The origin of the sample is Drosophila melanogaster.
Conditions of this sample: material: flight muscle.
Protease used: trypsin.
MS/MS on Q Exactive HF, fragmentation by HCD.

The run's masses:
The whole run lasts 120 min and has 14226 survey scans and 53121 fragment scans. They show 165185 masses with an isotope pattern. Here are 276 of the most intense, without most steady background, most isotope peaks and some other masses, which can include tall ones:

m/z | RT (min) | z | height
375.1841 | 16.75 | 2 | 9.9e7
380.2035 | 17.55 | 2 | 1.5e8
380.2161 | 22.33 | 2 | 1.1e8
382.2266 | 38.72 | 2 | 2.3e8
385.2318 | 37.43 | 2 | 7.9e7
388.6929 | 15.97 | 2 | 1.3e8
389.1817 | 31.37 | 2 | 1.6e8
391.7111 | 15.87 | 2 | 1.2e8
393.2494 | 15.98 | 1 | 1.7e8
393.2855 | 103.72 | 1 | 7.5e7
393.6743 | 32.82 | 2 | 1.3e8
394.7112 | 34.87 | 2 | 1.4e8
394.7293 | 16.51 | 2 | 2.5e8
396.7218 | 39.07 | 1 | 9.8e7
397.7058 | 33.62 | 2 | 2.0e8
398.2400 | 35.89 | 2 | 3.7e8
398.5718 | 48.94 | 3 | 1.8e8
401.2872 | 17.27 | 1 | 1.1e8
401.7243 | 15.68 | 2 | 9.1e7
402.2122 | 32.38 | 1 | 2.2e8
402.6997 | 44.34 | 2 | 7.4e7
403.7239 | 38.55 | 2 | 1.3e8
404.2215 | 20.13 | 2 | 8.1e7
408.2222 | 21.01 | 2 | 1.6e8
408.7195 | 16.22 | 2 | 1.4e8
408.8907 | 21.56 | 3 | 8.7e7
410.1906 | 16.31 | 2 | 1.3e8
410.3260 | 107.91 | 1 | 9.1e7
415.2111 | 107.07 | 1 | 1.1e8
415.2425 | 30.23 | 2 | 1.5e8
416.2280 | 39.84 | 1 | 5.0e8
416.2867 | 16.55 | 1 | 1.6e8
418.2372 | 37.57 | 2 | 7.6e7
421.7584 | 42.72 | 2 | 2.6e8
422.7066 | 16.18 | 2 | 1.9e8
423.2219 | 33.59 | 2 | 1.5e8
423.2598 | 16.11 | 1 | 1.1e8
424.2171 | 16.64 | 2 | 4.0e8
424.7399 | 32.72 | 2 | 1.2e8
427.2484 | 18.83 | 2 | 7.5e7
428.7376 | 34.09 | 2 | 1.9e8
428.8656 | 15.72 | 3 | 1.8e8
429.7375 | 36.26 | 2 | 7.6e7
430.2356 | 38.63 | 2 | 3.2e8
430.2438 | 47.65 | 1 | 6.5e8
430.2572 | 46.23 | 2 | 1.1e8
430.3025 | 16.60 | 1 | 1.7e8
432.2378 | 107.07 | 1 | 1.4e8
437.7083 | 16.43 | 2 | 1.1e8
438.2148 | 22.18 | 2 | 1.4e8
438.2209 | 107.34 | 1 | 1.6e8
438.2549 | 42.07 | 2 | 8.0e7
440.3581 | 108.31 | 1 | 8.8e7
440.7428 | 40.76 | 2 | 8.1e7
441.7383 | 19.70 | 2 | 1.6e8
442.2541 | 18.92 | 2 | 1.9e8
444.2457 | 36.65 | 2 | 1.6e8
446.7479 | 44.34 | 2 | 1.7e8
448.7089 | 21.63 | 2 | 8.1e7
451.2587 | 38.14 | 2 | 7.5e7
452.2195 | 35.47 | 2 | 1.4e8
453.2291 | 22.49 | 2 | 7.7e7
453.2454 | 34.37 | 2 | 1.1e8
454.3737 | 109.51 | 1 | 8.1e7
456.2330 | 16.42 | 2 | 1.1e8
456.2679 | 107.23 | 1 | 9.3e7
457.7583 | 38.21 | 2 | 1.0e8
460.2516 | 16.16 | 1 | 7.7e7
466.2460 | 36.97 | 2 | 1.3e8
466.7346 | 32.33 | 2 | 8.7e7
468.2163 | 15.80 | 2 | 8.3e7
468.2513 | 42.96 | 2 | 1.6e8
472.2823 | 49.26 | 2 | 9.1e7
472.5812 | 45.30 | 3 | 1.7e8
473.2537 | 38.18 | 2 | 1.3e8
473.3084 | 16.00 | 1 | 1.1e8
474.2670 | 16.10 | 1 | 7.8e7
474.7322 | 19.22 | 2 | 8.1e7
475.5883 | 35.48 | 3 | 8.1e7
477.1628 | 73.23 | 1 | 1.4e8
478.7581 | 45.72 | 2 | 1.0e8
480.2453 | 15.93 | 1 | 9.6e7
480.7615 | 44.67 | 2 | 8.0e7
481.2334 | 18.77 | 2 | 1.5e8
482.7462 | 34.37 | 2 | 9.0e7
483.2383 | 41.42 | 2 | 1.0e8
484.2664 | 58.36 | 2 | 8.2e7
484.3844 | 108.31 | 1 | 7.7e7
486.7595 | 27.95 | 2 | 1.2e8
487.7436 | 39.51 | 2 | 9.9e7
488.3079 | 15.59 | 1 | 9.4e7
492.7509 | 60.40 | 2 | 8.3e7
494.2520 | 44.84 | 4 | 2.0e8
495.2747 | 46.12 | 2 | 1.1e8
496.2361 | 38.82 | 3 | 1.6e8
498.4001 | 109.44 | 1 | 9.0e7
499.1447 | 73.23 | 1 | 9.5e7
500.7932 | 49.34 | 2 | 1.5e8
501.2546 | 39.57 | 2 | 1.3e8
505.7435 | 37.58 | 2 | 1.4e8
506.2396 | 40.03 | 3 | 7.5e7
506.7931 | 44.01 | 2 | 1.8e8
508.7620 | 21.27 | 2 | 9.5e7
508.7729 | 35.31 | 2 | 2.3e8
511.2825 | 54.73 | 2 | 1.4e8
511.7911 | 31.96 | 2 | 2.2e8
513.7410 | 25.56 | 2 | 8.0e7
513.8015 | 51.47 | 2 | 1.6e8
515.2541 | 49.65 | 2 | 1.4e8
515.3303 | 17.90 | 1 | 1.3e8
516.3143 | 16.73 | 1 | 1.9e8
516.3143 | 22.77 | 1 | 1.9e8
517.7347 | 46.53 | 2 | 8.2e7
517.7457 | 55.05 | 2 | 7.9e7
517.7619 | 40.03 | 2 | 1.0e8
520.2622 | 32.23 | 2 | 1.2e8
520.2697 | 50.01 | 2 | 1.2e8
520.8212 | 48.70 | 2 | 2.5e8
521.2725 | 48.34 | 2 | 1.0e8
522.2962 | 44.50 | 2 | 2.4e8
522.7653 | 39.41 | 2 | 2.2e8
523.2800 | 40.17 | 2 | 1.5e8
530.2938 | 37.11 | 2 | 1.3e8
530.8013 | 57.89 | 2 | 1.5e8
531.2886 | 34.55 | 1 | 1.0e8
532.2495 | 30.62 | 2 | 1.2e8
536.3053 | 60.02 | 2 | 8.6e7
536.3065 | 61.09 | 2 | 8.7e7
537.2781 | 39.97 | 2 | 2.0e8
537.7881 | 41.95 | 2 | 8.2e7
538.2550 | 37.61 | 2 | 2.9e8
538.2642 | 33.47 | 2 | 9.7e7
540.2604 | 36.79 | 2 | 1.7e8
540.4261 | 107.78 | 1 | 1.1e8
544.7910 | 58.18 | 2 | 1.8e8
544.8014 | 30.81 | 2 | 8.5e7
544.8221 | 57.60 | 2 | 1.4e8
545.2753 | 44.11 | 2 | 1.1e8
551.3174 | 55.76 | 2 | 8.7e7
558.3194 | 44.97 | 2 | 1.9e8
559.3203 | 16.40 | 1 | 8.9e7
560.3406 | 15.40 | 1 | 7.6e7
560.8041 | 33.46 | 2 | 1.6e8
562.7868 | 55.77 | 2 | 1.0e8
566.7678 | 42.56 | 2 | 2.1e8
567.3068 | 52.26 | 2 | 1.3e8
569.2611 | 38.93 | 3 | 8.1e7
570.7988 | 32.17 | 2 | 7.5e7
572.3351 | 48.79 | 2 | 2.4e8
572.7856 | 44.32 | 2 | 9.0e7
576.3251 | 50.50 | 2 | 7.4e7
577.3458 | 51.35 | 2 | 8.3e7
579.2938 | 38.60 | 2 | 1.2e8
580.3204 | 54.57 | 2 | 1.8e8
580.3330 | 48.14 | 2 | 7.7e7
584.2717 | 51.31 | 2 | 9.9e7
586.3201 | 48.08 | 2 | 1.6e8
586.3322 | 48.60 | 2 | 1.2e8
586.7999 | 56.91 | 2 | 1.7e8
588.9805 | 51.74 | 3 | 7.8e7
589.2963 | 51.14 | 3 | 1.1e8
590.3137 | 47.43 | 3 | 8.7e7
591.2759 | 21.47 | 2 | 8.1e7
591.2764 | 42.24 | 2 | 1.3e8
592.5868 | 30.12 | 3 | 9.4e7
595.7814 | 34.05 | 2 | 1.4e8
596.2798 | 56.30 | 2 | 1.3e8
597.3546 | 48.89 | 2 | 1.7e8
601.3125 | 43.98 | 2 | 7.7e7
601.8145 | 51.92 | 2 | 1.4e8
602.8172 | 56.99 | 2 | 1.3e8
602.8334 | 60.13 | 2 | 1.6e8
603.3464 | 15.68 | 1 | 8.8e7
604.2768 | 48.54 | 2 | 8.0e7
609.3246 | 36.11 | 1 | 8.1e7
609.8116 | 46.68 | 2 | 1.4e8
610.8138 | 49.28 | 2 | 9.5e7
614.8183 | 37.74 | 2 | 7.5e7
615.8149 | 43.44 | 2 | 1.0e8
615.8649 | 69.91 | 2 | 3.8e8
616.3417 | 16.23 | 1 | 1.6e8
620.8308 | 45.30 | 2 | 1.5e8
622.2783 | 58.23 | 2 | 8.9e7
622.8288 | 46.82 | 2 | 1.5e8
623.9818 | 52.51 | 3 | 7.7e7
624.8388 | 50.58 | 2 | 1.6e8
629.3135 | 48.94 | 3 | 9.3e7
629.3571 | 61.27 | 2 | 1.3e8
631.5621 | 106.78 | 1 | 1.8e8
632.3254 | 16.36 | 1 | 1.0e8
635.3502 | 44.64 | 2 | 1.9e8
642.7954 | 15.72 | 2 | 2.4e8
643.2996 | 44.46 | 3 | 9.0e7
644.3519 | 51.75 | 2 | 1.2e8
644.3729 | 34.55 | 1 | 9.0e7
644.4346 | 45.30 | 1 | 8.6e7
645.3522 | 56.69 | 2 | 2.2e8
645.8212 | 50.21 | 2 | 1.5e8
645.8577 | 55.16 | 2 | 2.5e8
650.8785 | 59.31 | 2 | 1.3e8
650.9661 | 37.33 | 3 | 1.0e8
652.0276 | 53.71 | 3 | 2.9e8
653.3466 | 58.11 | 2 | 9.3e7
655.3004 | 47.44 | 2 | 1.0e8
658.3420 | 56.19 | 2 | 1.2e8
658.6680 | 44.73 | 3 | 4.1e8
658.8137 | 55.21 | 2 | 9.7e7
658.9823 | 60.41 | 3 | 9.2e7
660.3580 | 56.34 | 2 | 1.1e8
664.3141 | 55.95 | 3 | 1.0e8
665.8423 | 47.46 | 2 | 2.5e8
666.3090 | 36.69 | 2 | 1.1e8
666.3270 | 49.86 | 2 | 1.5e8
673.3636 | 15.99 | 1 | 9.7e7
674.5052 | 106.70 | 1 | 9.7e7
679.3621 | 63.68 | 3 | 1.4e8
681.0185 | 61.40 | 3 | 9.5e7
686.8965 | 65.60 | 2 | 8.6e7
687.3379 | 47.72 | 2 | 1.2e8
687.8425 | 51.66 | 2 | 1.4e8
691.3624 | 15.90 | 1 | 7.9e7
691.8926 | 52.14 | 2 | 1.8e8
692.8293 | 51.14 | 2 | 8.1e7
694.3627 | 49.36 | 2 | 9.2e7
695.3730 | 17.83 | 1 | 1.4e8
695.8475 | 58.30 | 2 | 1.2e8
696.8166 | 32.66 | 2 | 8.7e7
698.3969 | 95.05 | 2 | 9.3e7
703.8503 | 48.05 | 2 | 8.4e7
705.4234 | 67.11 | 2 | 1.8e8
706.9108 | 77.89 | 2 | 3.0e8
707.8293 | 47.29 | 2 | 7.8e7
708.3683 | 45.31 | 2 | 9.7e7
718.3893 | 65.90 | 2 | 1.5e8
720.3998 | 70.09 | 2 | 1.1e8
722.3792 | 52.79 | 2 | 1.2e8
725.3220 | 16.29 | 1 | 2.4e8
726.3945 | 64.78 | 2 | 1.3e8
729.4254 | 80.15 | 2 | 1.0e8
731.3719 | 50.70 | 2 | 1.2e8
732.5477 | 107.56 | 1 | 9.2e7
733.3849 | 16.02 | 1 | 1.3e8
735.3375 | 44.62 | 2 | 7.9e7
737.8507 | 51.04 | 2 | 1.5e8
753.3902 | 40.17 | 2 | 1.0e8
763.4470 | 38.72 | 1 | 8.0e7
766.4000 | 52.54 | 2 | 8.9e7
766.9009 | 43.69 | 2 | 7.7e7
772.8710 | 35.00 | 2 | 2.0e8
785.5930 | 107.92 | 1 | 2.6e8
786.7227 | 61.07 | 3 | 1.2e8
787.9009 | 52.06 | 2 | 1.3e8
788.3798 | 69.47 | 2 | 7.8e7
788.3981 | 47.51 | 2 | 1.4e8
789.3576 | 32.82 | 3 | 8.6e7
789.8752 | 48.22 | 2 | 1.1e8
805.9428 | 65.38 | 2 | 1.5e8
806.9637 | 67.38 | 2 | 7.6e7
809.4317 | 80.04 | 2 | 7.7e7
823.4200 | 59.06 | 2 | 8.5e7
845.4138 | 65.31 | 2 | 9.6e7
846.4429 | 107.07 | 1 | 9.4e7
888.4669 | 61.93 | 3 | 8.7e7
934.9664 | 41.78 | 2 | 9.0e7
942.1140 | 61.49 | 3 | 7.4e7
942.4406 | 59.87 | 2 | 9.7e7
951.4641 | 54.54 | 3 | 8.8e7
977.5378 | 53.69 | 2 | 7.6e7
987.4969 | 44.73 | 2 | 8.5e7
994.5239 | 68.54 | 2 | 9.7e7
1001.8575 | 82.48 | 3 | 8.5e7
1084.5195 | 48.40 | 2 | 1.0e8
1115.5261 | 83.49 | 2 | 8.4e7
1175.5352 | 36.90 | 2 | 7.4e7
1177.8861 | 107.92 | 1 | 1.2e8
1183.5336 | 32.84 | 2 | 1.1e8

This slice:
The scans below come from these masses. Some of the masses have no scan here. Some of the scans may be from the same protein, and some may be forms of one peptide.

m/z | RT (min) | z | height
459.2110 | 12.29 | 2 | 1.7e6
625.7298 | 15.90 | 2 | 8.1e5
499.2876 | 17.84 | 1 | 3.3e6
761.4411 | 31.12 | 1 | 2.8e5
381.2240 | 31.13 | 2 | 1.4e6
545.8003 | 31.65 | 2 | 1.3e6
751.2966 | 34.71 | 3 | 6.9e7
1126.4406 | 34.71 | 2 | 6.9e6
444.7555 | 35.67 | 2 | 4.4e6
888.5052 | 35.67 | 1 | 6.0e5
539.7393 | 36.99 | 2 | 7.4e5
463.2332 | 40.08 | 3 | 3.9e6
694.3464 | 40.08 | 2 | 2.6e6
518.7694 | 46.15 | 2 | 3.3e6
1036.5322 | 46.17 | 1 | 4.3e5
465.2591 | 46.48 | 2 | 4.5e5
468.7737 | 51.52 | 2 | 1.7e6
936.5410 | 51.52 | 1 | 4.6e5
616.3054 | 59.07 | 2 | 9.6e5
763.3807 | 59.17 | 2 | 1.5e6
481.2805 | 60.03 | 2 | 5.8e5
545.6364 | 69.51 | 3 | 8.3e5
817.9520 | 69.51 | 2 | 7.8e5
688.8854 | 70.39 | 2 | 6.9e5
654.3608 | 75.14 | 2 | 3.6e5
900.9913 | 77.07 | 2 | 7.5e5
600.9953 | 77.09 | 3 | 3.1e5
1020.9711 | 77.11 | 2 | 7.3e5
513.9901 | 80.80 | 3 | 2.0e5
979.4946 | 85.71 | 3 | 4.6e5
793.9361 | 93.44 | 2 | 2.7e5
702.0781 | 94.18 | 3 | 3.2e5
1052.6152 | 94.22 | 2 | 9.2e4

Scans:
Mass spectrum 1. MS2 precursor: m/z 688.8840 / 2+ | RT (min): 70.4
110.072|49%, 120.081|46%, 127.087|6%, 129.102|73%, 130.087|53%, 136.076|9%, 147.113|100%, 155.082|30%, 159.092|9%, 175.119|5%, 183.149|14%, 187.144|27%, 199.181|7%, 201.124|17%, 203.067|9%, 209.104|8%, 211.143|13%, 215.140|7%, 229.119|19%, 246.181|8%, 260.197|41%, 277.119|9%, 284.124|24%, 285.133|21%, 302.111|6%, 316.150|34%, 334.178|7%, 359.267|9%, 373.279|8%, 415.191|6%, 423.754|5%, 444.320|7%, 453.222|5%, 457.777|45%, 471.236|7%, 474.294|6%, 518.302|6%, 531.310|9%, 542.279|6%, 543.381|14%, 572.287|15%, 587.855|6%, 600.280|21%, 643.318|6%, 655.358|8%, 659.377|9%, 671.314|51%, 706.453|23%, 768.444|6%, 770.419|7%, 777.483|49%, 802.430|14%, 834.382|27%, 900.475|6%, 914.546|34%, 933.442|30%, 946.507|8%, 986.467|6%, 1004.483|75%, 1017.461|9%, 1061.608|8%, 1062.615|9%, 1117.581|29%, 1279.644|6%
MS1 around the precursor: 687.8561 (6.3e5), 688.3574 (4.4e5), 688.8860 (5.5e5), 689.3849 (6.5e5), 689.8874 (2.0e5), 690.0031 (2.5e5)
Assignments:
147.11  y1 +K
260.20  y2 +L
373.28  y3 +L
444.32  y4 +A
543.38  y5 +V
706.45  y6 +Y
777.48  y7 +A
914.55  y8 +H
457.78  y8^2+
1061.61  y9 +F
531.31  y9^2+
587.86  y10^2+ +I
203.07  b2 +SD
316.15  b3 +I
600.28  b5 +FH
671.31  b6 +A
834.38  b7 +Y
933.44  b8 +V
1004.48  b9 +A
1117.58  b10 +L
129.10  y1-H2O
130.09  y1-NH3
986.47  b9-H2O
643.32  a6
201.12  DI-CO internal
209.10  HA internal
229.12  DI internal
285.13  FH internal
334.18  AYV internal
471.24  HAYV internal
110.07  imm. H
120.08  imm. F
136.08  imm. Y
1062.62  y9 iso1
Proposed sequence: SDIFHAYVALLK
Chance of being right: 0.99
Runners-up: n/a
Protein: Cullin-associated NEDD8-dissociated protein 1 (Cand1, Q9VKY2)

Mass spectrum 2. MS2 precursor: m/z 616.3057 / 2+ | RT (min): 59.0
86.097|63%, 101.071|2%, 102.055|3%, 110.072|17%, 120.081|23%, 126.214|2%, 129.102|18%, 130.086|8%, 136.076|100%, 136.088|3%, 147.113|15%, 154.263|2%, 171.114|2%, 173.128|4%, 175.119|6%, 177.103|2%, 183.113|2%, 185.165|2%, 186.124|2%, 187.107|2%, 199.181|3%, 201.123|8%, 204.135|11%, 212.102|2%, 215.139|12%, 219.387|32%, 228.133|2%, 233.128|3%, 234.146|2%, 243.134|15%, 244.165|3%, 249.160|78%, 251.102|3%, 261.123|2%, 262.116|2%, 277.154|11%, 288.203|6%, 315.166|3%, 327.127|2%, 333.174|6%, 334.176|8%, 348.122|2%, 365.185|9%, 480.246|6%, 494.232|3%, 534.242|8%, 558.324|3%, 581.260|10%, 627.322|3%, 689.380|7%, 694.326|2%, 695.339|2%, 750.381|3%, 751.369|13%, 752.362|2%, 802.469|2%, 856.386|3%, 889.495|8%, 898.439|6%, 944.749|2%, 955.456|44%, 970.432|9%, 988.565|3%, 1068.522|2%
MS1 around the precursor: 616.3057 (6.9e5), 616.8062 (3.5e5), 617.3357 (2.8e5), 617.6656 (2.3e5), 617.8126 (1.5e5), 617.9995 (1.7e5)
Assignments:
147.11  y1 +K
234.15  y2 +S
365.19  y3 +M
494.23  y4 +E
581.26  y5 +S
751.37  y7 +GL
898.44  y8 +F
955.46  y9 +G
1068.52  y10 +I
277.15  b2 +YI
334.18  b3 +G
129.10  y1-H2O
130.09  y1-NH3
249.16  a2
171.11  IG internal
173.13  LS-CO internal
183.11  LS-H2O internal
201.12  LS internal
262.12  GFG internal
348.12  SEM internal
86.10  imm. L/I
102.06  imm. E
120.08  imm. F
136.08  imm. Y
Proposed sequence: YIGFGLSEMSK
Chance of being right: 0.99
Runners-up: n/a
Protein: L-2-hydroxyglutarate dehydrogenase, mitochondrial (L2HGDH, Q9VJ28)
Likely co-fragmented peptide: LEVSISELNVK/2 at m/z 615.85, with b2 243.13, y6 689.38, y7 802.47, y8 889.50, y9 988.57

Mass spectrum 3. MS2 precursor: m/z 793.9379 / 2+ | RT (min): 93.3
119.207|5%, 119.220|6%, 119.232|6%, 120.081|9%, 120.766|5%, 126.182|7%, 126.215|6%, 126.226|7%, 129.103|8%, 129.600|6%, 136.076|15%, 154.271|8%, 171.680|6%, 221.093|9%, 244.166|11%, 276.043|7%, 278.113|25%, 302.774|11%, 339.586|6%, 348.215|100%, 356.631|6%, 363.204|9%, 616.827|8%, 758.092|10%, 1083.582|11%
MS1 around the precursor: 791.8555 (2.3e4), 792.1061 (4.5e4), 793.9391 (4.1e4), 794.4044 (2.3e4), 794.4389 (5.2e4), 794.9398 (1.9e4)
Assignments:
244.17  y2 +PK
1083.58  y9
221.09  b2 +YG
278.11  b3 +G
129.10  y1-H2O
120.08  imm. F
136.08  imm. Y
Proposed sequence: YGGLLDFLIFGFPK
Chance of being right: 0.70
Runners-up: n/a
Protein: Probable cytochrome P450 6a23 (Cyp6a23, Q9V771), if the peptide is right

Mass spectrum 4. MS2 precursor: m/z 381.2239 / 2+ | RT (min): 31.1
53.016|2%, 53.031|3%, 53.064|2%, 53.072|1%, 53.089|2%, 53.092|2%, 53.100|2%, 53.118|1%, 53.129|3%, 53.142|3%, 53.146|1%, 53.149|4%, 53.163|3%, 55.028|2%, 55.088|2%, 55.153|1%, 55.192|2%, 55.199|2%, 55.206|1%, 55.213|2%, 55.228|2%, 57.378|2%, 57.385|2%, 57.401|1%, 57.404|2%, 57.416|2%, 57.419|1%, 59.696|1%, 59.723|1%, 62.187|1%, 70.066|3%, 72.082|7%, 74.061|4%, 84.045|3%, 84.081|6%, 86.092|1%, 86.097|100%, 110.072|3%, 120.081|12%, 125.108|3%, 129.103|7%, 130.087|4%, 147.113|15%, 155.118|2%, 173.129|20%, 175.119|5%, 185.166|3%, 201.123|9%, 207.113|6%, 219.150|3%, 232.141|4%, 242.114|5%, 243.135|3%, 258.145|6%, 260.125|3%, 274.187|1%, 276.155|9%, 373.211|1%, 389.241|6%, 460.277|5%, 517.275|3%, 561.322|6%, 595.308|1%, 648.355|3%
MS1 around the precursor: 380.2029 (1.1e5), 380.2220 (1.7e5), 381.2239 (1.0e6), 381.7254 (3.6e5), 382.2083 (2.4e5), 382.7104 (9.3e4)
Assignments:
147.11  y1 +K
276.16  y2 +E
389.24  y3 +I
460.28  y4 +A
561.32  y5 +T
648.36  y6 +S
201.12  b2 +LS
373.21  b4 +TA
129.10  y1-H2O
130.09  y1-NH3
258.15  y2-H2O
173.13  a2
242.11  STA-H2O internal
243.14  IE internal
260.13  STA internal
74.06  imm. T
84.05  imm. E-H2O
84.08  imm. K-NH3
86.10  imm. L/I
Proposed sequence: LSTAIEK
Chance of being right: 0.99
Runners-up: n/a
Protein: Cullin-associated NEDD8-dissociated protein 1 (Cand1, Q9VKY2)

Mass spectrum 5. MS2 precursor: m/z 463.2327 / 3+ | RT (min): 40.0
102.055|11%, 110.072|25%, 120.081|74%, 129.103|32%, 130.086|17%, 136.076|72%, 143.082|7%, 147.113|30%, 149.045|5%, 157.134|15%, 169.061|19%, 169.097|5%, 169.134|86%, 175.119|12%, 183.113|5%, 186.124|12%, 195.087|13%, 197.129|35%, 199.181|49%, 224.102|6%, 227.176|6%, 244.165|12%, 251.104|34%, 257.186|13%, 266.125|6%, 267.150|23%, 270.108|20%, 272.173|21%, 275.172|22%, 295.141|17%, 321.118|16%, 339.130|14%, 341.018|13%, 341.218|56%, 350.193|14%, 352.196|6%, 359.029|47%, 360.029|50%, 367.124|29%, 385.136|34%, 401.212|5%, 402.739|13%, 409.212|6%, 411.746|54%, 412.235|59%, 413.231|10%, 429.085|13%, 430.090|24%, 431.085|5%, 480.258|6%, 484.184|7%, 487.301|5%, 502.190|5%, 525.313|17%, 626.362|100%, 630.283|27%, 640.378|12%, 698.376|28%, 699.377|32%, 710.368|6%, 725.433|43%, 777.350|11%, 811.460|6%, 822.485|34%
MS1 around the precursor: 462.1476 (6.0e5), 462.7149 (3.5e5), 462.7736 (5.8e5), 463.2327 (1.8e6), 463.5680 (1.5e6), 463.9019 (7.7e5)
Assignments:
147.11  y1 +K
275.17  y3 +GA
412.24  y4 +H
525.31  y5 +I
626.36  y6 +T
725.43  y7 +V
822.49  y8 +P
411.75  y8^2+
401.21  y11^3+ +TDY
129.10  y1-H2O
130.09  y1-NH3
402.74  y8-H2O^2+
169.06  b2-H2O
270.11  b3-H2O
385.14  b4-H2O
102.06  a1
266.13  HGA internal
352.20  TIH internal
110.07  imm. H
136.08  imm. Y
Proposed sequence: EGTDYPVTIHGAK
Chance of being right: 0.99
Runners-up: n/a
Protein: L-2-hydroxyglutarate dehydrogenase, mitochondrial (L2HGDH, Q9VJ28)

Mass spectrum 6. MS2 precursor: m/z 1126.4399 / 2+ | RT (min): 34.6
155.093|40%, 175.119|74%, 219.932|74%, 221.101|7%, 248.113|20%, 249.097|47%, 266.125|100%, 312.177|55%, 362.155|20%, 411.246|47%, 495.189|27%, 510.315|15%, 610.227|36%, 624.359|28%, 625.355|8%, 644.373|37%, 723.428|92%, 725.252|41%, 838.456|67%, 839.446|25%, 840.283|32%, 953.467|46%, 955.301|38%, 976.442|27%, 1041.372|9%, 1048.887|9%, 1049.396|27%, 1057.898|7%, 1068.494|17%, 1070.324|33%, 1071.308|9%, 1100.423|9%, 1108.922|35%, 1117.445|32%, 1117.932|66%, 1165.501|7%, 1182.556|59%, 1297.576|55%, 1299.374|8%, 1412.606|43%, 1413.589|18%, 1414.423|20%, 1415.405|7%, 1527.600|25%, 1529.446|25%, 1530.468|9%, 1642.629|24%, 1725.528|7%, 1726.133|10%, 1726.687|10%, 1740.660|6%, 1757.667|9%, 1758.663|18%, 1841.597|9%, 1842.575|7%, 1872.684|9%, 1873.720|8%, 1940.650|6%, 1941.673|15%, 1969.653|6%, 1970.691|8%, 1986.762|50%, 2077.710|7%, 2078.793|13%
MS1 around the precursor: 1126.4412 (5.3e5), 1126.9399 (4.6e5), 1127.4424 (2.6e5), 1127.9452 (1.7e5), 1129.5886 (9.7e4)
Assignments:
175.12  y1 +R
312.18  y2 +H
411.25  y3 +V
510.32  y4 +V
624.36  y5 +N
723.43  y6 +V
838.46  y7 +D
953.47  y8 +D
1068.49  y9 +D
1182.56  y10 +N
1297.58  y11 +D
1412.61  y12 +D
1527.60  y13 +D
1642.63  y14 +D
1757.67  y15 +D
1872.68  y16 +D
1986.76  y17 +N
1057.90  y18^2+ +Q
266.13  b2 +HQ
495.19  b4 +ND
610.23  b5 +D
725.25  b6 +D
840.28  b7 +D
955.30  b8 +D
1070.32  b9 +D
1299.37  b11 +ND
1414.42  b12 +D
1529.45  b13 +D
1841.60  b16 +VNV
1165.50  y10-NH3
1740.66  y15-NH3
1048.89  y18-H2O^2+
1049.40  y18-NH3^2+
248.11  b2-H2O
249.10  b2-NH3
362.16  b3-H2O
1725.53  b15-NH3
1117.45  precursor-H2O^2+
1117.93  precursor-NH3^2+
1758.66  y15 iso1
Proposed sequence: HQNDDDDDDNDDDVNVVHR
Chance of being right: 0.75
Runners-up: n/a

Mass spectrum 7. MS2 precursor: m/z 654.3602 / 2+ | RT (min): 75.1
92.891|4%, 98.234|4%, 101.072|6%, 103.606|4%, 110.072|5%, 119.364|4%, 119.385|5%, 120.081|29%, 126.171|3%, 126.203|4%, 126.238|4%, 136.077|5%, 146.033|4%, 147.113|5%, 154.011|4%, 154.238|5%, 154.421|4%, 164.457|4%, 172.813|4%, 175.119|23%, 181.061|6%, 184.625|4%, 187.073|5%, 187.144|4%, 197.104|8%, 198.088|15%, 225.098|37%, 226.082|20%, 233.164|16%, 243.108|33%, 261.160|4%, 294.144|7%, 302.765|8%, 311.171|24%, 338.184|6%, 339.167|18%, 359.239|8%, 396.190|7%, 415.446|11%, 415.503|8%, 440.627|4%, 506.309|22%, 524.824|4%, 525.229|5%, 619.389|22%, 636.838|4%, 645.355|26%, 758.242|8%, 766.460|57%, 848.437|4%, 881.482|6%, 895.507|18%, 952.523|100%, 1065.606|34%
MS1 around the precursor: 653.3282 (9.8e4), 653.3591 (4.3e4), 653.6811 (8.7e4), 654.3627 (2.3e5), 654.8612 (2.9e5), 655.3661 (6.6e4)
Assignments:
175.12  y1 +R
359.24  y3 +AL
506.31  y4 +F
619.39  y5 +L
766.46  y6 +F
895.51  y7 +E
952.52  y8 +G
1065.61  y9 +I
243.11  b2 +QN
225.10  b2-H2O
226.08  b2-NH3
338.18  b3-H2O
339.17  b3-NH3
396.19  b4-NH3
525.23  b5-NH3
101.07  a1
645.36  precursor-H2O^2+
187.07  GE internal
233.16  FL-CO internal
261.16  FL internal
120.08  imm. F
Proposed sequence: QNIGEFLFALR
Chance of being right: 0.99
Runners-up: n/a
Protein: Cullin-associated NEDD8-dissociated protein 1 (Cand1, Q9VKY2)

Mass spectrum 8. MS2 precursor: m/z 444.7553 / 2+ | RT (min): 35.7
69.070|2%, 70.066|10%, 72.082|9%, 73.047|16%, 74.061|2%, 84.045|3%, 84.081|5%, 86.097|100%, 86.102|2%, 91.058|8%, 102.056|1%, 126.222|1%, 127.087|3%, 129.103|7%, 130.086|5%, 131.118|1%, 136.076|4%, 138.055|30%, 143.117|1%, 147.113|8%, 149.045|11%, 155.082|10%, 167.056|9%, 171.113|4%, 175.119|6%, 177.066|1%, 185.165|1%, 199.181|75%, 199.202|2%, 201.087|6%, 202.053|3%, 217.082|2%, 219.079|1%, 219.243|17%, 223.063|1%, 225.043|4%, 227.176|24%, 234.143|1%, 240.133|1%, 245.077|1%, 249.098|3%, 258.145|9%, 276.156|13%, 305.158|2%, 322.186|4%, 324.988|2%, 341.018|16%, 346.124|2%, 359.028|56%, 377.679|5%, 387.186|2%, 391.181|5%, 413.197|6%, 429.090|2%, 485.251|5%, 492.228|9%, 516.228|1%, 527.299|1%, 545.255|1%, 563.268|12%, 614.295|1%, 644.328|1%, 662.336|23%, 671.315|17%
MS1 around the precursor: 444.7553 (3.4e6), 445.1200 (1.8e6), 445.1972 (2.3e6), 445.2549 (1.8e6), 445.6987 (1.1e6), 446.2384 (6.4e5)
Assignments:
147.11  y1 +K
276.16  y2 +E
391.18  y3 +D
492.23  y4 +T
563.27  y5 +A
662.34  y6 +V
227.18  b2 +LI
129.10  y1-H2O
130.09  y1-NH3
258.15  y2-H2O
545.26  y5-H2O
644.33  y6-H2O
199.18  a2
143.12  VA-CO internal
171.11  VA internal
217.08  TD internal
245.08  DE internal
346.12  TDE internal
387.19  VATD internal
72.08  imm. V
74.06  imm. T
84.05  imm. E-H2O
84.08  imm. K-NH3
86.10  imm. L/I
102.06  imm. E
Proposed sequence: LIVATDEK
Chance of being right: 0.99
Runners-up: n/a
Protein: L-2-hydroxyglutarate dehydrogenase, mitochondrial (L2HGDH, Q9VJ28)

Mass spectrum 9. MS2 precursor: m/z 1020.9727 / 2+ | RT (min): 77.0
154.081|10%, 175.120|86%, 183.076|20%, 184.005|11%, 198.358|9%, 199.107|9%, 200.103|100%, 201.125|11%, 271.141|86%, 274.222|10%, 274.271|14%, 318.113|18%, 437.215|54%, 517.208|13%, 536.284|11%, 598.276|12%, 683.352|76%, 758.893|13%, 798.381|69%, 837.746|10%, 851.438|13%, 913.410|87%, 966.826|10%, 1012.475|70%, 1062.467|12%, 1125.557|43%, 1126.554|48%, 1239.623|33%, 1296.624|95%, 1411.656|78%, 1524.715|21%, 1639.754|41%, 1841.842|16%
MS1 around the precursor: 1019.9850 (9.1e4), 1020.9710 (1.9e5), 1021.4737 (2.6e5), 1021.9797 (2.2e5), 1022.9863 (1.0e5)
Assignments:
175.12  y1 +R
437.22  y3 +FD
536.28  y4 +V
683.35  y5 +F
798.38  y6 +D
913.41  y7 +D
1012.48  y8 +V
1125.56  y9 +L
1296.62  y11 +GN
1411.66  y12 +D
1639.75  y14 +DL
1841.84  y16 +AM
200.10  b2 +AQ
271.14  b3 +A
517.21  b5 +MD
183.08  b2-NH3
318.11  AMD internal
1126.55  y9 iso1
Proposed sequence: AQAMDLDGNLVDDFVFDR
Chance of being right: 0.99
Runners-up: n/a
Protein: L-2-hydroxyglutarate dehydrogenase, mitochondrial (L2HGDH, Q9VJ28)

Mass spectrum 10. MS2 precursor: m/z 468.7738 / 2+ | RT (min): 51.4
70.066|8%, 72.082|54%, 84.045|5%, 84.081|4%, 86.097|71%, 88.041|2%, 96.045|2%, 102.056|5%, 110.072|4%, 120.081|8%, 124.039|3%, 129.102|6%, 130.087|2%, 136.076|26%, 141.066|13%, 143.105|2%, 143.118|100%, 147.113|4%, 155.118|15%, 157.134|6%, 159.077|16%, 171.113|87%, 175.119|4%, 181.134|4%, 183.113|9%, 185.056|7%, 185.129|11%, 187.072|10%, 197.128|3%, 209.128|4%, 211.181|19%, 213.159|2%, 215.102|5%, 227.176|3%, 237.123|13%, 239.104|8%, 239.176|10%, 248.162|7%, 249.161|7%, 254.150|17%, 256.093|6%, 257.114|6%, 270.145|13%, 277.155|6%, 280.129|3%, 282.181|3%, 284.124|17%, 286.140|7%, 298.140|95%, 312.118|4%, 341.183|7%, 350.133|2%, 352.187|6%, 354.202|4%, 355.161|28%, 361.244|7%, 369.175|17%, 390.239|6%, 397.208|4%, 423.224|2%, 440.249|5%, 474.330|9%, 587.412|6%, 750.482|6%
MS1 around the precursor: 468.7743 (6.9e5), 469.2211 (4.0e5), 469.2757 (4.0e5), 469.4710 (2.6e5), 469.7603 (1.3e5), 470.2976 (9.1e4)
Assignments:
147.11  y1 +K
248.16  y2 +T
361.24  y3 +L
474.33  y4 +L
587.41  y5 +L
750.48  y6 +Y
187.07  b2 +GE
350.13  b3 +Y
129.10  y1-H2O
130.09  y1-NH3
159.08  a2
84.05  imm. E-H2O
84.08  imm. K-NH3
86.10  imm. L/I
102.06  imm. E
136.08  imm. Y
Proposed sequence: GEYLLLTK
Chance of being right: 0.99
Runners-up: n/a
Protein: L-2-hydroxyglutarate dehydrogenase, mitochondrial (L2HGDH, Q9VJ28)

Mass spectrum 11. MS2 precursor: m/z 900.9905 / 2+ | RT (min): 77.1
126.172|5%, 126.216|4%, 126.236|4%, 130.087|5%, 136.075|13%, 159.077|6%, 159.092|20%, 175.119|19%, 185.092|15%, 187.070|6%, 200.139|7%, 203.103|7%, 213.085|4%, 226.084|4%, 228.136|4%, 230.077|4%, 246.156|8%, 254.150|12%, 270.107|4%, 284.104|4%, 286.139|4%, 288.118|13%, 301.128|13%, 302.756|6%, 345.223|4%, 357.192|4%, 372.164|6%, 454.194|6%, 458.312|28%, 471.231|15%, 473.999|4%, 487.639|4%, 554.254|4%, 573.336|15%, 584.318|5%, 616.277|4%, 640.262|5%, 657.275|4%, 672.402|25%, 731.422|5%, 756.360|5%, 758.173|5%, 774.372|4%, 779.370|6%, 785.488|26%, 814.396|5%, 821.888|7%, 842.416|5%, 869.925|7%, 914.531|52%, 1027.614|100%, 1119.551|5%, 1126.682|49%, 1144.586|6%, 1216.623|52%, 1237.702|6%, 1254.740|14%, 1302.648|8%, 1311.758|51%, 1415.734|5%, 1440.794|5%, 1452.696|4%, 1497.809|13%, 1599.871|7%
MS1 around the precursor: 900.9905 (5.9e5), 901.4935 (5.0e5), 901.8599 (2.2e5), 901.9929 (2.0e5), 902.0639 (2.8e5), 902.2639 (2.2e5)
Assignments:
175.12  y1 +R
246.16  y2 +A
345.22  y3 +V
458.31  y4 +L
573.34  y5 +D
672.40  y6 +V
785.49  y7 +I
914.53  y8 +E
1027.61  y9 +L
1126.68  y10 +V
1254.74  y11 +Q
1311.76  y12 +G
1440.79  y13 +E
1497.81  y14 +G
203.10  b2 +TT
774.37  b8
1237.70  y11-NH3
185.09  b2-H2O
286.14  b3-H2O
657.28  b7-H2O
756.36  b8-H2O
159.08  TG internal
187.07  GE internal
200.14  QV-CO internal
228.14  QV internal
270.11  TGE-H2O internal
288.12  TGE internal
Proposed sequence: TTTGEGQVLEIVDLVAR
Chance of being right: 0.99
Runners-up: n/a
Protein: Probable cytochrome P450 6a23 (Cyp6a23, Q9V771)

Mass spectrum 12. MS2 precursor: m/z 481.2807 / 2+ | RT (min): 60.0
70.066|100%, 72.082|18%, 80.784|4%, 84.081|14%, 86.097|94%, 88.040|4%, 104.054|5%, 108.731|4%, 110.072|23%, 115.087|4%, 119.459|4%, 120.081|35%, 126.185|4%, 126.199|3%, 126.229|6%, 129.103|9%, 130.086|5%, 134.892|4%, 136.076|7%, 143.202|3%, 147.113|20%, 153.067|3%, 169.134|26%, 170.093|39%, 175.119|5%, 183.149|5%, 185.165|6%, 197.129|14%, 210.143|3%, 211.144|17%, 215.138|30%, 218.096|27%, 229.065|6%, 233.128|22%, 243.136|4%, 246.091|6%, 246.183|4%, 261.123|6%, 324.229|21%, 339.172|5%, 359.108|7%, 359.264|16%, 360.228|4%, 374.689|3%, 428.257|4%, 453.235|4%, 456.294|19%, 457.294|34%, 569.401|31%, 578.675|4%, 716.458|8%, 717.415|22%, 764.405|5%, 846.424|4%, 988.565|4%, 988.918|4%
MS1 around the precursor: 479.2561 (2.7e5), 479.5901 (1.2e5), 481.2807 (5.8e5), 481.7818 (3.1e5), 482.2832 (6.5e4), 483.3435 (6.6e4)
Assignments:
147.11  y1 +K
246.18  y2 +V
359.26  y3 +I
569.40  y5 +PI
716.46  y6 +F
246.09  b2 +NM
129.10  y1-H2O
130.09  y1-NH3
229.07  b2-NH3
218.10  a2
183.15  PI-CO internal
211.14  PI internal
324.23  PII internal
70.07  imm. P
72.08  imm. V
84.08  imm. K-NH3
86.10  imm. L/I
104.05  imm. M
120.08  imm. F
Proposed sequence: NMFPIIVK
Chance of being right: 0.98
Runners-up: n/a
Protein: Probable cytochrome P450 6a23 (Cyp6a23, Q9V771)

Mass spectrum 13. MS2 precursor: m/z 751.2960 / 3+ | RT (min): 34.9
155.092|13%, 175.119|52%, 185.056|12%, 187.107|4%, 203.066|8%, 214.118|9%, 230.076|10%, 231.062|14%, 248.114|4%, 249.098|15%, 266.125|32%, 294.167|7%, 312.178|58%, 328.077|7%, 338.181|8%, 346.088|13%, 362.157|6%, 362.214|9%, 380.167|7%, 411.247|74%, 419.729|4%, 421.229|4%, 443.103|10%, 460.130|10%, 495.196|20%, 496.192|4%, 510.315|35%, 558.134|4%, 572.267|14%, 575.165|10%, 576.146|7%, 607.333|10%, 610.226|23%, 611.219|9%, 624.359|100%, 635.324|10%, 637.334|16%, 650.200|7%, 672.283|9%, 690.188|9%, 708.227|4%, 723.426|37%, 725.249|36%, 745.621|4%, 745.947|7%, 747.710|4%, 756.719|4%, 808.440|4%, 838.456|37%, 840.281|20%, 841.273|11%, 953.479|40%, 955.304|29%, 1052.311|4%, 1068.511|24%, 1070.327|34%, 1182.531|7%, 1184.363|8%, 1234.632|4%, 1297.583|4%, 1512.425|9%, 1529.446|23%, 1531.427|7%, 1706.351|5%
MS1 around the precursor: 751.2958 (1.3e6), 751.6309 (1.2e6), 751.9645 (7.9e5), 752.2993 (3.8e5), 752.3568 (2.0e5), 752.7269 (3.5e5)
Assignments:
175.12  y1 +R
312.18  y2 +H
411.25  y3 +V
510.32  y4 +V
624.36  y5 +N
723.43  y6 +V
362.21  y6^2+
838.46  y7 +D
419.73  y7^2+
953.48  y8 +D
1068.51  y9 +D
1297.58  y11 +DN
266.13  b2 +HQ
380.17  b3 +N
495.20  b4 +D
610.23  b5 +D
725.25  b6 +D
840.28  b7 +D
955.30  b8 +D
1070.33  b9 +D
1184.36  b10 +N
650.20  b11^2+ +D
1529.45  b13 +DD
294.17  y2-H2O
607.33  y5-NH3
248.11  b2-H2O
249.10  b2-NH3
362.16  b3-H2O
708.23  b6-NH3
1052.31  b9-H2O
1512.43  b13-NH3
756.72  b13-NH3^2+
745.62  precursor-NH3^3+
203.07  DD-CO internal
214.12  VN internal
230.08  ND internal
231.06  DD internal
346.09  DDD internal
460.13  NDDD internal
Proposed sequence: HQNDDDDDDNDDDVNVVHR
Chance of being right: 0.75
Runners-up: n/a

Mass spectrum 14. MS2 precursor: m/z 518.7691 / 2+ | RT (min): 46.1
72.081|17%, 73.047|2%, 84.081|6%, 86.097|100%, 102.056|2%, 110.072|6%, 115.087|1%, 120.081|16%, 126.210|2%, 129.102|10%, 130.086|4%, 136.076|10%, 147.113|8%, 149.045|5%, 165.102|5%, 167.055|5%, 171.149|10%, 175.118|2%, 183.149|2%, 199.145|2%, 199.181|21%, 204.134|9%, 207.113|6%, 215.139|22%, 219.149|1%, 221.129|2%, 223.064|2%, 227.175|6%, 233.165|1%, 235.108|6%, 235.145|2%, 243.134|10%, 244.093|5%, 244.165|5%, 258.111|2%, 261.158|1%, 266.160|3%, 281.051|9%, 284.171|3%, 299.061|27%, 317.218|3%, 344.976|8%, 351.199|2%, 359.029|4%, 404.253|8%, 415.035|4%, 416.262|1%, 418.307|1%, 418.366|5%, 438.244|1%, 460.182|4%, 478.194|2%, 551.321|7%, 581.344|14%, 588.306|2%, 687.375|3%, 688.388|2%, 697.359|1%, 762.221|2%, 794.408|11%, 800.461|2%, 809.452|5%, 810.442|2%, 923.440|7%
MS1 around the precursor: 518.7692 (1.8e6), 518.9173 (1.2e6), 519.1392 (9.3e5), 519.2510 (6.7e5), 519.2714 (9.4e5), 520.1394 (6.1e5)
Assignments:
147.11  y1 +K
204.13  y2 +G
317.22  y3 +I
404.25  y4 +S
551.32  y5 +F
794.41  y7 +NE
923.44  y8 +E
243.13  b2 +IE
129.10  y1-H2O
130.09  y1-NH3
215.14  a2
207.11  FS-CO internal
235.11  FS internal
244.09  EN internal
478.19  NEFS internal
84.08  imm. K-NH3
86.10  imm. L/I
102.06  imm. E
120.08  imm. F
Proposed sequence: IENEFSIGK
Chance of being right: 0.99
Runners-up: n/a
Protein: L-2-hydroxyglutarate dehydrogenase, mitochondrial (L2HGDH, Q9VJ28)

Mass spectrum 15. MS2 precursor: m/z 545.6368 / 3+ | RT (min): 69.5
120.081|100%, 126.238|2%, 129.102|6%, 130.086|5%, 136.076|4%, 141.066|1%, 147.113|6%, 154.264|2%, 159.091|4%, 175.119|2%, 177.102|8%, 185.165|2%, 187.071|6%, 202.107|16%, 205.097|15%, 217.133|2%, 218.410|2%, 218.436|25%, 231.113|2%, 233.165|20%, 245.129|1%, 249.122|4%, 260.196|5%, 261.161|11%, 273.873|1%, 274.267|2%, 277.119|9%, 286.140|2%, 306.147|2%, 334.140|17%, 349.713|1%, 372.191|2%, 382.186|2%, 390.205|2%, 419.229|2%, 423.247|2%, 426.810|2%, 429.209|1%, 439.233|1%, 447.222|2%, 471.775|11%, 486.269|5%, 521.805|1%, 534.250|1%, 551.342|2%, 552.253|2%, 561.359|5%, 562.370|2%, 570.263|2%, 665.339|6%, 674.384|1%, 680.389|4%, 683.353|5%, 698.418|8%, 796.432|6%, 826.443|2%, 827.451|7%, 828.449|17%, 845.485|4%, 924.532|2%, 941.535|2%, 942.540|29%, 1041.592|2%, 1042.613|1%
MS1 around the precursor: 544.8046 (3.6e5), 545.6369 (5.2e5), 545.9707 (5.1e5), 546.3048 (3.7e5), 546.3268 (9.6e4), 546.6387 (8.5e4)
Assignments:
147.11  y1 +K
260.20  y2 +L
561.36  y5 +STI
698.42  y6 +H
349.71  y6^2+
845.49  y7 +F
423.25  y7^2+
942.54  y8 +P
471.78  y8^2+
205.10  b2 +FG
334.14  b3 +E
129.10  y1-H2O
130.09  y1-NH3
924.53  y8-H2O
177.10  a2
306.15  a3
187.07  GE internal
217.13  PF-CO internal
233.17  FL-CO internal
245.13  PF internal
249.12  EF-CO internal
261.16  FL internal
277.12  EF internal
372.19  EFL-H2O internal
382.19  PFH internal
390.21  EFL internal
447.22  GEFL internal
570.26  PFHST internal
683.35  PFHSTI internal
120.08  imm. F
Proposed sequence: FGEFLVPFHSTILK
Chance of being right: 0.98
Runners-up: n/a
Protein: Cullin-associated NEDD8-dissociated protein 1 (Cand1, Q9VKY2)

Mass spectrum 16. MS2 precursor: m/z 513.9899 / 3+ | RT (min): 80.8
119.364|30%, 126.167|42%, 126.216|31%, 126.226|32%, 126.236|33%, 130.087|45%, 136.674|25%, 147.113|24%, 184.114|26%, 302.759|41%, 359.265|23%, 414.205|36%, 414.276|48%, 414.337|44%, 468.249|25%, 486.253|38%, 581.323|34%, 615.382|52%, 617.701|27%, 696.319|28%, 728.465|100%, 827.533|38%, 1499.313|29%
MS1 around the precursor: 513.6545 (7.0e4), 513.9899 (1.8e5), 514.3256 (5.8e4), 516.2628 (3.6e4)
Assignments:
147.11  y1 +K
359.27  y3 +LV
615.38  y5 +QQ
728.47  y6 +L
827.53  y7 +V
486.25  b5
130.09  y1-NH3
468.25  b5-H2O
581.32  b6-H2O
Proposed sequence: IATEALLVLQQLVK as its M+1 isotope
Chance of being right: 0.90
Runners-up: n/a
Protein: Cullin-associated NEDD8-dissociated protein 1 (Cand1, Q9VKY2)

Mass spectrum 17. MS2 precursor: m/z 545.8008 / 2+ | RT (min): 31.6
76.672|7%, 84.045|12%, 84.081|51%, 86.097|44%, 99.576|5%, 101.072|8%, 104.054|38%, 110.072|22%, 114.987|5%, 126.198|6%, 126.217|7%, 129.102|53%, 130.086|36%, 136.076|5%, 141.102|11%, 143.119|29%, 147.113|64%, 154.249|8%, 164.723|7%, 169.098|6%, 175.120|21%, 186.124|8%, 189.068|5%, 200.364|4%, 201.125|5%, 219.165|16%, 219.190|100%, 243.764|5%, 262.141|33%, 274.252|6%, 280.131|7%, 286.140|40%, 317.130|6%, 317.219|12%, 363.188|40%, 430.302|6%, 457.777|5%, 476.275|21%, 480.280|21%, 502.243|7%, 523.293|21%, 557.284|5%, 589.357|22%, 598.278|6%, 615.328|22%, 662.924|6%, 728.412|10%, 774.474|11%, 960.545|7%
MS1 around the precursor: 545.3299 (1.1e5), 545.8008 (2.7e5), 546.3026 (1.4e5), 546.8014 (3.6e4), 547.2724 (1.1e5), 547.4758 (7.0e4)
Assignments:
175.12  y1 +R
476.28  y4 +IST
589.36  y5 +L
502.24  b4
615.33  b5 +L
728.41  b6 +I
84.05  imm. E-H2O
86.10  imm. L/I
Proposed sequence: C(cam)LEVLISTR
Chance of being right: 0.50
Runners-up: n/a
Protein: Cullin-associated NEDD8-dissociated protein 1 (Cand1, Q9VKY2), if the peptide is right

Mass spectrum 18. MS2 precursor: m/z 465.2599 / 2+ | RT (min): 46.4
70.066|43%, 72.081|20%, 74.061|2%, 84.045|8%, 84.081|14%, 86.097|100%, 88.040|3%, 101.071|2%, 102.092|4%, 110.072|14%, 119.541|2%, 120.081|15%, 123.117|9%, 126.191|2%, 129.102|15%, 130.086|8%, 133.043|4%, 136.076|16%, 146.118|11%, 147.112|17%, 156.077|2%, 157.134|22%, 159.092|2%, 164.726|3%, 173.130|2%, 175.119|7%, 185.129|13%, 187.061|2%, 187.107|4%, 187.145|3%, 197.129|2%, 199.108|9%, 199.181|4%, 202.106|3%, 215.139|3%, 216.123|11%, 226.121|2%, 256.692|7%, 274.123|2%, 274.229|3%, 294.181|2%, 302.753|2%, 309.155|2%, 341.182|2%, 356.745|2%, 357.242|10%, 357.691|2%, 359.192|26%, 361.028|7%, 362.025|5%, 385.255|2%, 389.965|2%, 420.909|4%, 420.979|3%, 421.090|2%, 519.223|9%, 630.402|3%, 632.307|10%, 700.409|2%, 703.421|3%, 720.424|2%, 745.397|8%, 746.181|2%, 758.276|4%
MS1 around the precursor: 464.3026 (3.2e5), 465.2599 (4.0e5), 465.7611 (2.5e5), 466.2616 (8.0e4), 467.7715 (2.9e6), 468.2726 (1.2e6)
Assignments:
147.11  y1 +K
359.19  y3 +PD
519.22  y4 +C(cam)
632.31  y5 +L
745.40  y6 +I
185.13  b2 +LA
129.10  y1-H2O
130.09  y1-NH3
341.18  y3-H2O
157.13  a2
274.12  LC(cam) internal
70.07  imm. P
84.08  imm. K-NH3
86.10  imm. L/I
88.04  imm. D
133.04  imm. C(cam)
Proposed sequence: LAILC(cam)PDK
Chance of being right: 0.99
Runners-up: n/a
Protein: Cullin-associated NEDD8-dissociated protein 1 (Cand1, Q9VKY2)

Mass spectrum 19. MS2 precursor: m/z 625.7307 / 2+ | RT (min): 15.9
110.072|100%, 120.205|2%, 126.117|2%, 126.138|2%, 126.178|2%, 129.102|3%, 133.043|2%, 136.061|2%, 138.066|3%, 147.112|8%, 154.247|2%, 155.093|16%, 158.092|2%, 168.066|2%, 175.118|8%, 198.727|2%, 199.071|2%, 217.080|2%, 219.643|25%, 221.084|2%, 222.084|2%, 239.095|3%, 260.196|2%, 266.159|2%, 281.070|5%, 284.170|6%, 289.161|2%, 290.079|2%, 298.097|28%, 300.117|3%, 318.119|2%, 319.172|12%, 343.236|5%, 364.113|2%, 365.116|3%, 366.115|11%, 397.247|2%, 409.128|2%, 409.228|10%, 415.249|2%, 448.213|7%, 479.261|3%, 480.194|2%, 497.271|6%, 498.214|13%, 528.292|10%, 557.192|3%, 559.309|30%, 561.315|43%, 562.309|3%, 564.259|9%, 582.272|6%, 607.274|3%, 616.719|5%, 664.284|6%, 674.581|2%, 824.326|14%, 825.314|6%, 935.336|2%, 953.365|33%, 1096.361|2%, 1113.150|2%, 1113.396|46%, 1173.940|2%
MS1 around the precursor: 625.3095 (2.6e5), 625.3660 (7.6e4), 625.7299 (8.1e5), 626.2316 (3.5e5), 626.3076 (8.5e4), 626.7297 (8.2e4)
Assignments:
175.12  y1 +R
319.17  y3 +GS
448.21  y4 +E
664.28  y6 +SE
824.33  y7 +C(cam)
953.37  y8 +E
1113.40  y9 +C(cam)
557.19  y9^2+
298.10  b2 +HC(cam)
158.09  y1-NH3
935.34  y8-H2O
1096.36  y9-NH3
409.13  b3-H2O
616.72  precursor-H2O^2+
199.07  SE-H2O internal
217.08  SE internal
290.08  C(cam)E internal
110.07  imm. H
133.04  imm. C(cam)
Proposed sequence: HC(cam)EC(cam)SEEGSR
Chance of being right: 0.99
Runners-up: n/a
Protein: Cullin-associated NEDD8-dissociated protein 1 (Cand1, Q9VKY2)

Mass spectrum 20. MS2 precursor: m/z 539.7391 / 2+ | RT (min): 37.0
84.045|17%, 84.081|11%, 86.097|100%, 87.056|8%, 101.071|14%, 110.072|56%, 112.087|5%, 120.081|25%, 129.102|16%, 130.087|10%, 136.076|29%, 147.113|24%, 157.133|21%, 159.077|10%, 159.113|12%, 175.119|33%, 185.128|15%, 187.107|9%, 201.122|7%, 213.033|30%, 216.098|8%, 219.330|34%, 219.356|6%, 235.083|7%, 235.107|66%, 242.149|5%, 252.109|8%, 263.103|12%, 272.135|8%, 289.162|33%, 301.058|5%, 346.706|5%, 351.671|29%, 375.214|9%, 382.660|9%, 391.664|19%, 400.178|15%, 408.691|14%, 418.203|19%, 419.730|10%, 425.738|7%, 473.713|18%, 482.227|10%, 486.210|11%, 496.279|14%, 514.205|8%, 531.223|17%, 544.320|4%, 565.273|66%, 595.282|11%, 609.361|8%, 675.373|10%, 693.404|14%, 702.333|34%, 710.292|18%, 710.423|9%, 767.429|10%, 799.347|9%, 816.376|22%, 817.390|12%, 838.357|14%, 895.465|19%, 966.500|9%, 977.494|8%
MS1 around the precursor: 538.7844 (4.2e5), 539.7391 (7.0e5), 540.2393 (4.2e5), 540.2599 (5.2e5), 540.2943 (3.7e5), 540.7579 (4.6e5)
Assignments:
175.12  y1 +R
289.16  y2 +N
418.20  y3 +E
565.27  y4 +F
702.33  y5 +H
351.67  y5^2+
816.38  y6 +N
408.69  y6^2+
482.23  y7^2+ +F
263.10  b2 +DF
514.21  b4 +NH
272.14  y2-NH3
799.35  y6-NH3
400.18  y6-NH3^2+
473.71  y7-NH3^2+
235.11  a2
486.21  a4
531.22  precursor-NH3^2+
252.11  NH internal
84.05  imm. E-H2O
87.06  imm. N
110.07  imm. H
112.09  imm. R-NH3
120.08  imm. F
Proposed sequence: DFNHFENR
Chance of being right: 0.99
Runners-up: n/a
Protein: Probable cytochrome P450 6a23 (Cyp6a23, Q9V771) (or a close relative)

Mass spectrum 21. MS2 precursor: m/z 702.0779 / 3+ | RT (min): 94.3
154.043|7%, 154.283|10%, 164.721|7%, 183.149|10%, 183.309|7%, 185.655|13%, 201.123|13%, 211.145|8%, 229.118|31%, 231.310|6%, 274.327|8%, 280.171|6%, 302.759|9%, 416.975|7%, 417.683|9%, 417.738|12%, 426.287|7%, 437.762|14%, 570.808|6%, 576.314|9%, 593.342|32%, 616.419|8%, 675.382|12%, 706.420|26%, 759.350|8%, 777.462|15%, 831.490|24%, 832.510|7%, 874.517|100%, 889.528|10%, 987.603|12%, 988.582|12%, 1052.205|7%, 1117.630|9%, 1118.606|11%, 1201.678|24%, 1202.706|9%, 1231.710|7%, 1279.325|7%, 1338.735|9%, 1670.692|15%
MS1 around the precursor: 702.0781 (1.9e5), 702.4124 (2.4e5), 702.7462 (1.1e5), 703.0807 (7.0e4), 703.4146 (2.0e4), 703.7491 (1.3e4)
Assignments:
593.34  y5
706.42  y6 +L
777.46  y7 +A
874.52  y8 +P
437.76  y8^2+
987.60  y9 +L
1201.68  y11 +DV
1338.74  y12 +H
831.49  y15^2+ +PIL
229.12  b2 +ID
1117.63  b10
576.31  y5-NH3
201.12  a2
183.15  PI-CO internal
211.15  PI internal
675.38  PILHDV internal
Proposed sequence: IDLTPILHDVLPALGTFLR
Chance of being right: 0.99
Runners-up: n/a
Protein: Cullin-associated NEDD8-dissociated protein 1 (Cand1, Q9VKY2)

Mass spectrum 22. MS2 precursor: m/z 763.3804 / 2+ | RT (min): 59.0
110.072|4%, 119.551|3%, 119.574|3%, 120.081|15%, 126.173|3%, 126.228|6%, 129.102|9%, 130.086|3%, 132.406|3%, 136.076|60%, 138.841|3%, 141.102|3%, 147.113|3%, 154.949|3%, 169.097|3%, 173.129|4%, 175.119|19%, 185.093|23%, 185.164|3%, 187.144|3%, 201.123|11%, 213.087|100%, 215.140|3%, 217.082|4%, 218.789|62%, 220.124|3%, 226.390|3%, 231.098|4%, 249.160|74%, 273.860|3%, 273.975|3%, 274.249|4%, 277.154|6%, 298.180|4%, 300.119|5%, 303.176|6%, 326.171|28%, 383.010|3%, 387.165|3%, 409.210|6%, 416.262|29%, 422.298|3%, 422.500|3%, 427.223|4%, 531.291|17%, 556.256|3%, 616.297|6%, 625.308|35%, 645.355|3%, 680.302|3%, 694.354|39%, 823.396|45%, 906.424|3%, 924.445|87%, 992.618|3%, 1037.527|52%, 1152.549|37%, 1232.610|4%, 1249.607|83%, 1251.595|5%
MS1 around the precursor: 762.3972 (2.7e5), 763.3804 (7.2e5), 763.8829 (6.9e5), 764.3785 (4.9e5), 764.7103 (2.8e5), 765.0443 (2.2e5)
Assignments:
175.12  y1 +R
303.18  y2 +Q
416.26  y3 +I
531.29  y4 +D
694.35  y5 +Y
823.40  y6 +E
924.45  y7 +T
1037.53  y8 +I
1152.55  y9 +D
1249.61  y10 +P
625.31  y10^2+
277.15  b2 +YI
906.42  y7-H2O
616.30  y10-H2O^2+
249.16  a2
185.09  PD-CO internal
187.14  IT-CO internal
213.09  PD internal
215.14  IT internal
231.10  TE internal
326.17  IPD internal
427.22  PDIT internal
136.08  imm. Y
Proposed sequence: YIPDITEYDIQR
Chance of being right: 0.99
Runners-up: n/a
Protein: L-2-hydroxyglutarate dehydrogenase, mitochondrial (L2HGDH, Q9VJ28)

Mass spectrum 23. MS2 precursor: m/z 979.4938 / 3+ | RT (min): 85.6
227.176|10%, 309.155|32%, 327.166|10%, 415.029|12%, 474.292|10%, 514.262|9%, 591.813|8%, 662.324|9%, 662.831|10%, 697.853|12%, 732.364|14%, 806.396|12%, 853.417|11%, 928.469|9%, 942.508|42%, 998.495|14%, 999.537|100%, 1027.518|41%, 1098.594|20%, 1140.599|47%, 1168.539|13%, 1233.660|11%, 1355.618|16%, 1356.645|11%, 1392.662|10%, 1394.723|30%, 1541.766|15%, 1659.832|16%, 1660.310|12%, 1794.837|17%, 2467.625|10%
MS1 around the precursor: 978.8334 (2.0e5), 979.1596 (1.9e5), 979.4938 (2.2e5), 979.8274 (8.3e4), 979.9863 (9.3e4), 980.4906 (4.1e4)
Assignments:
806.40  y8
1355.62  y12
1794.84  y16
928.47  b8
1027.52  b9 +V
514.26  b9^2+
1140.60  b10 +L
309.16  PQT-H2O internal
327.17  PQT internal
Proposed sequence: HFDLSSIQVLPQTIIEC(cam)FGATSEDVK as its M+2 isotope
Chance of being right: 0.60
Runners-up: n/a
Protein: Cullin-associated NEDD8-dissociated protein 1 (Cand1, Q9VKY2), if the peptide is right

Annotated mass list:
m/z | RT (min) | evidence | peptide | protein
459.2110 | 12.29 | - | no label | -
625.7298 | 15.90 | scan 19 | HC(cam)EC(cam)SEEGSR | Cand1
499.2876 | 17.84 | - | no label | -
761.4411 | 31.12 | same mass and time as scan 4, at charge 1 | LSTAIEK | Cand1
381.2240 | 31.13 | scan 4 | LSTAIEK | Cand1
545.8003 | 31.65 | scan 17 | C(cam)LEVLISTR (only a guess) | Cand1, if the peptide is right
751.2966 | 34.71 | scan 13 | HQNDDDDDDNDDDVNVVHR (uncertain) | -
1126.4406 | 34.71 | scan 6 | HQNDDDDDDNDDDVNVVHR (uncertain) | -
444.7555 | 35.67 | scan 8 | LIVATDEK | L2HGDH
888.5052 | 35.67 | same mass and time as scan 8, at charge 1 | LIVATDEK | L2HGDH
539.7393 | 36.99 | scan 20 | DFNHFENR | Cyp6a23 (or a close relative)
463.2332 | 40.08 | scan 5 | EGTDYPVTIHGAK | L2HGDH
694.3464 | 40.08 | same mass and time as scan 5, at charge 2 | EGTDYPVTIHGAK | L2HGDH
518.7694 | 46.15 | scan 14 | IENEFSIGK | L2HGDH
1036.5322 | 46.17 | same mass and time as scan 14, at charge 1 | IENEFSIGK | L2HGDH
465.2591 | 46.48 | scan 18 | LAILC(cam)PDK | Cand1
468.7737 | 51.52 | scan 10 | GEYLLLTK | L2HGDH
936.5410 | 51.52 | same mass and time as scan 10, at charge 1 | GEYLLLTK | L2HGDH
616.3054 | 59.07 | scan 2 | YIGFGLSEMSK | L2HGDH
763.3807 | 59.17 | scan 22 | YIPDITEYDIQR | L2HGDH
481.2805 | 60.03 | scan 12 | NMFPIIVK | Cyp6a23
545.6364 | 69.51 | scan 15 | FGEFLVPFHSTILK | Cand1
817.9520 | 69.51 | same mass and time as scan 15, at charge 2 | FGEFLVPFHSTILK | Cand1
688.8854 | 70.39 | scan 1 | SDIFHAYVALLK | Cand1
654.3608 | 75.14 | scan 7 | QNIGEFLFALR | Cand1
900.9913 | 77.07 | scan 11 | TTTGEGQVLEIVDLVAR | Cyp6a23
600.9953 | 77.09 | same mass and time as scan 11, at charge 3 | TTTGEGQVLEIVDLVAR | Cyp6a23
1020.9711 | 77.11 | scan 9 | AQAMDLDGNLVDDFVFDR | L2HGDH
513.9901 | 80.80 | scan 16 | IATEALLVLQQLVK as its M+1 isotope | Cand1
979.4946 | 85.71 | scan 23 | HFDLSSIQVLPQTIIEC(cam)FGATSEDVK as its M+2 isotope (uncertain) | Cand1, if the peptide is right
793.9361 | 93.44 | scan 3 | YGGLLDFLIFGFPK (uncertain) | Cyp6a23, if the peptide is right
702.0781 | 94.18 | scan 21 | IDLTPILHDVLPALGTFLR | Cand1
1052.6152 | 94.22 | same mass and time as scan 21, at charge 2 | IDLTPILHDVLPALGTFLR | Cand1

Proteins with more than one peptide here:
- Scans 1, 4, 7, 15, 16, 18, 19 and 21: 8 peptides of Cullin-associated NEDD8-dissociated protein 1 (Cand1, Q9VKY2). These scans cover residues 137-143, 163-176, 388-399, 531-544, 641-659, 955-964, 1022-1032 and 1146-1153 of its 1248 residues. Scans 17 and 23 may belong here too.
- Scans 2, 5, 8, 9, 10, 14 and 22: 7 peptides of L-2-hydroxyglutarate dehydrogenase, mitochondrial (L2HGDH, Q9VJ28). These scans cover residues 131-138, 221-233, 271-278, 352-362, 376-387, 394-411 and 447-455 of its 455 residues.
- Scans 11, 12 and 20: 3 peptides of Probable cytochrome P450 6a23 (Cyp6a23, Q9V771). These scans cover residues 96-103, 144-151 and 164-180 of its 502 residues. 1 of the peptides could also come from a close relative. Scan 3 may belong here too.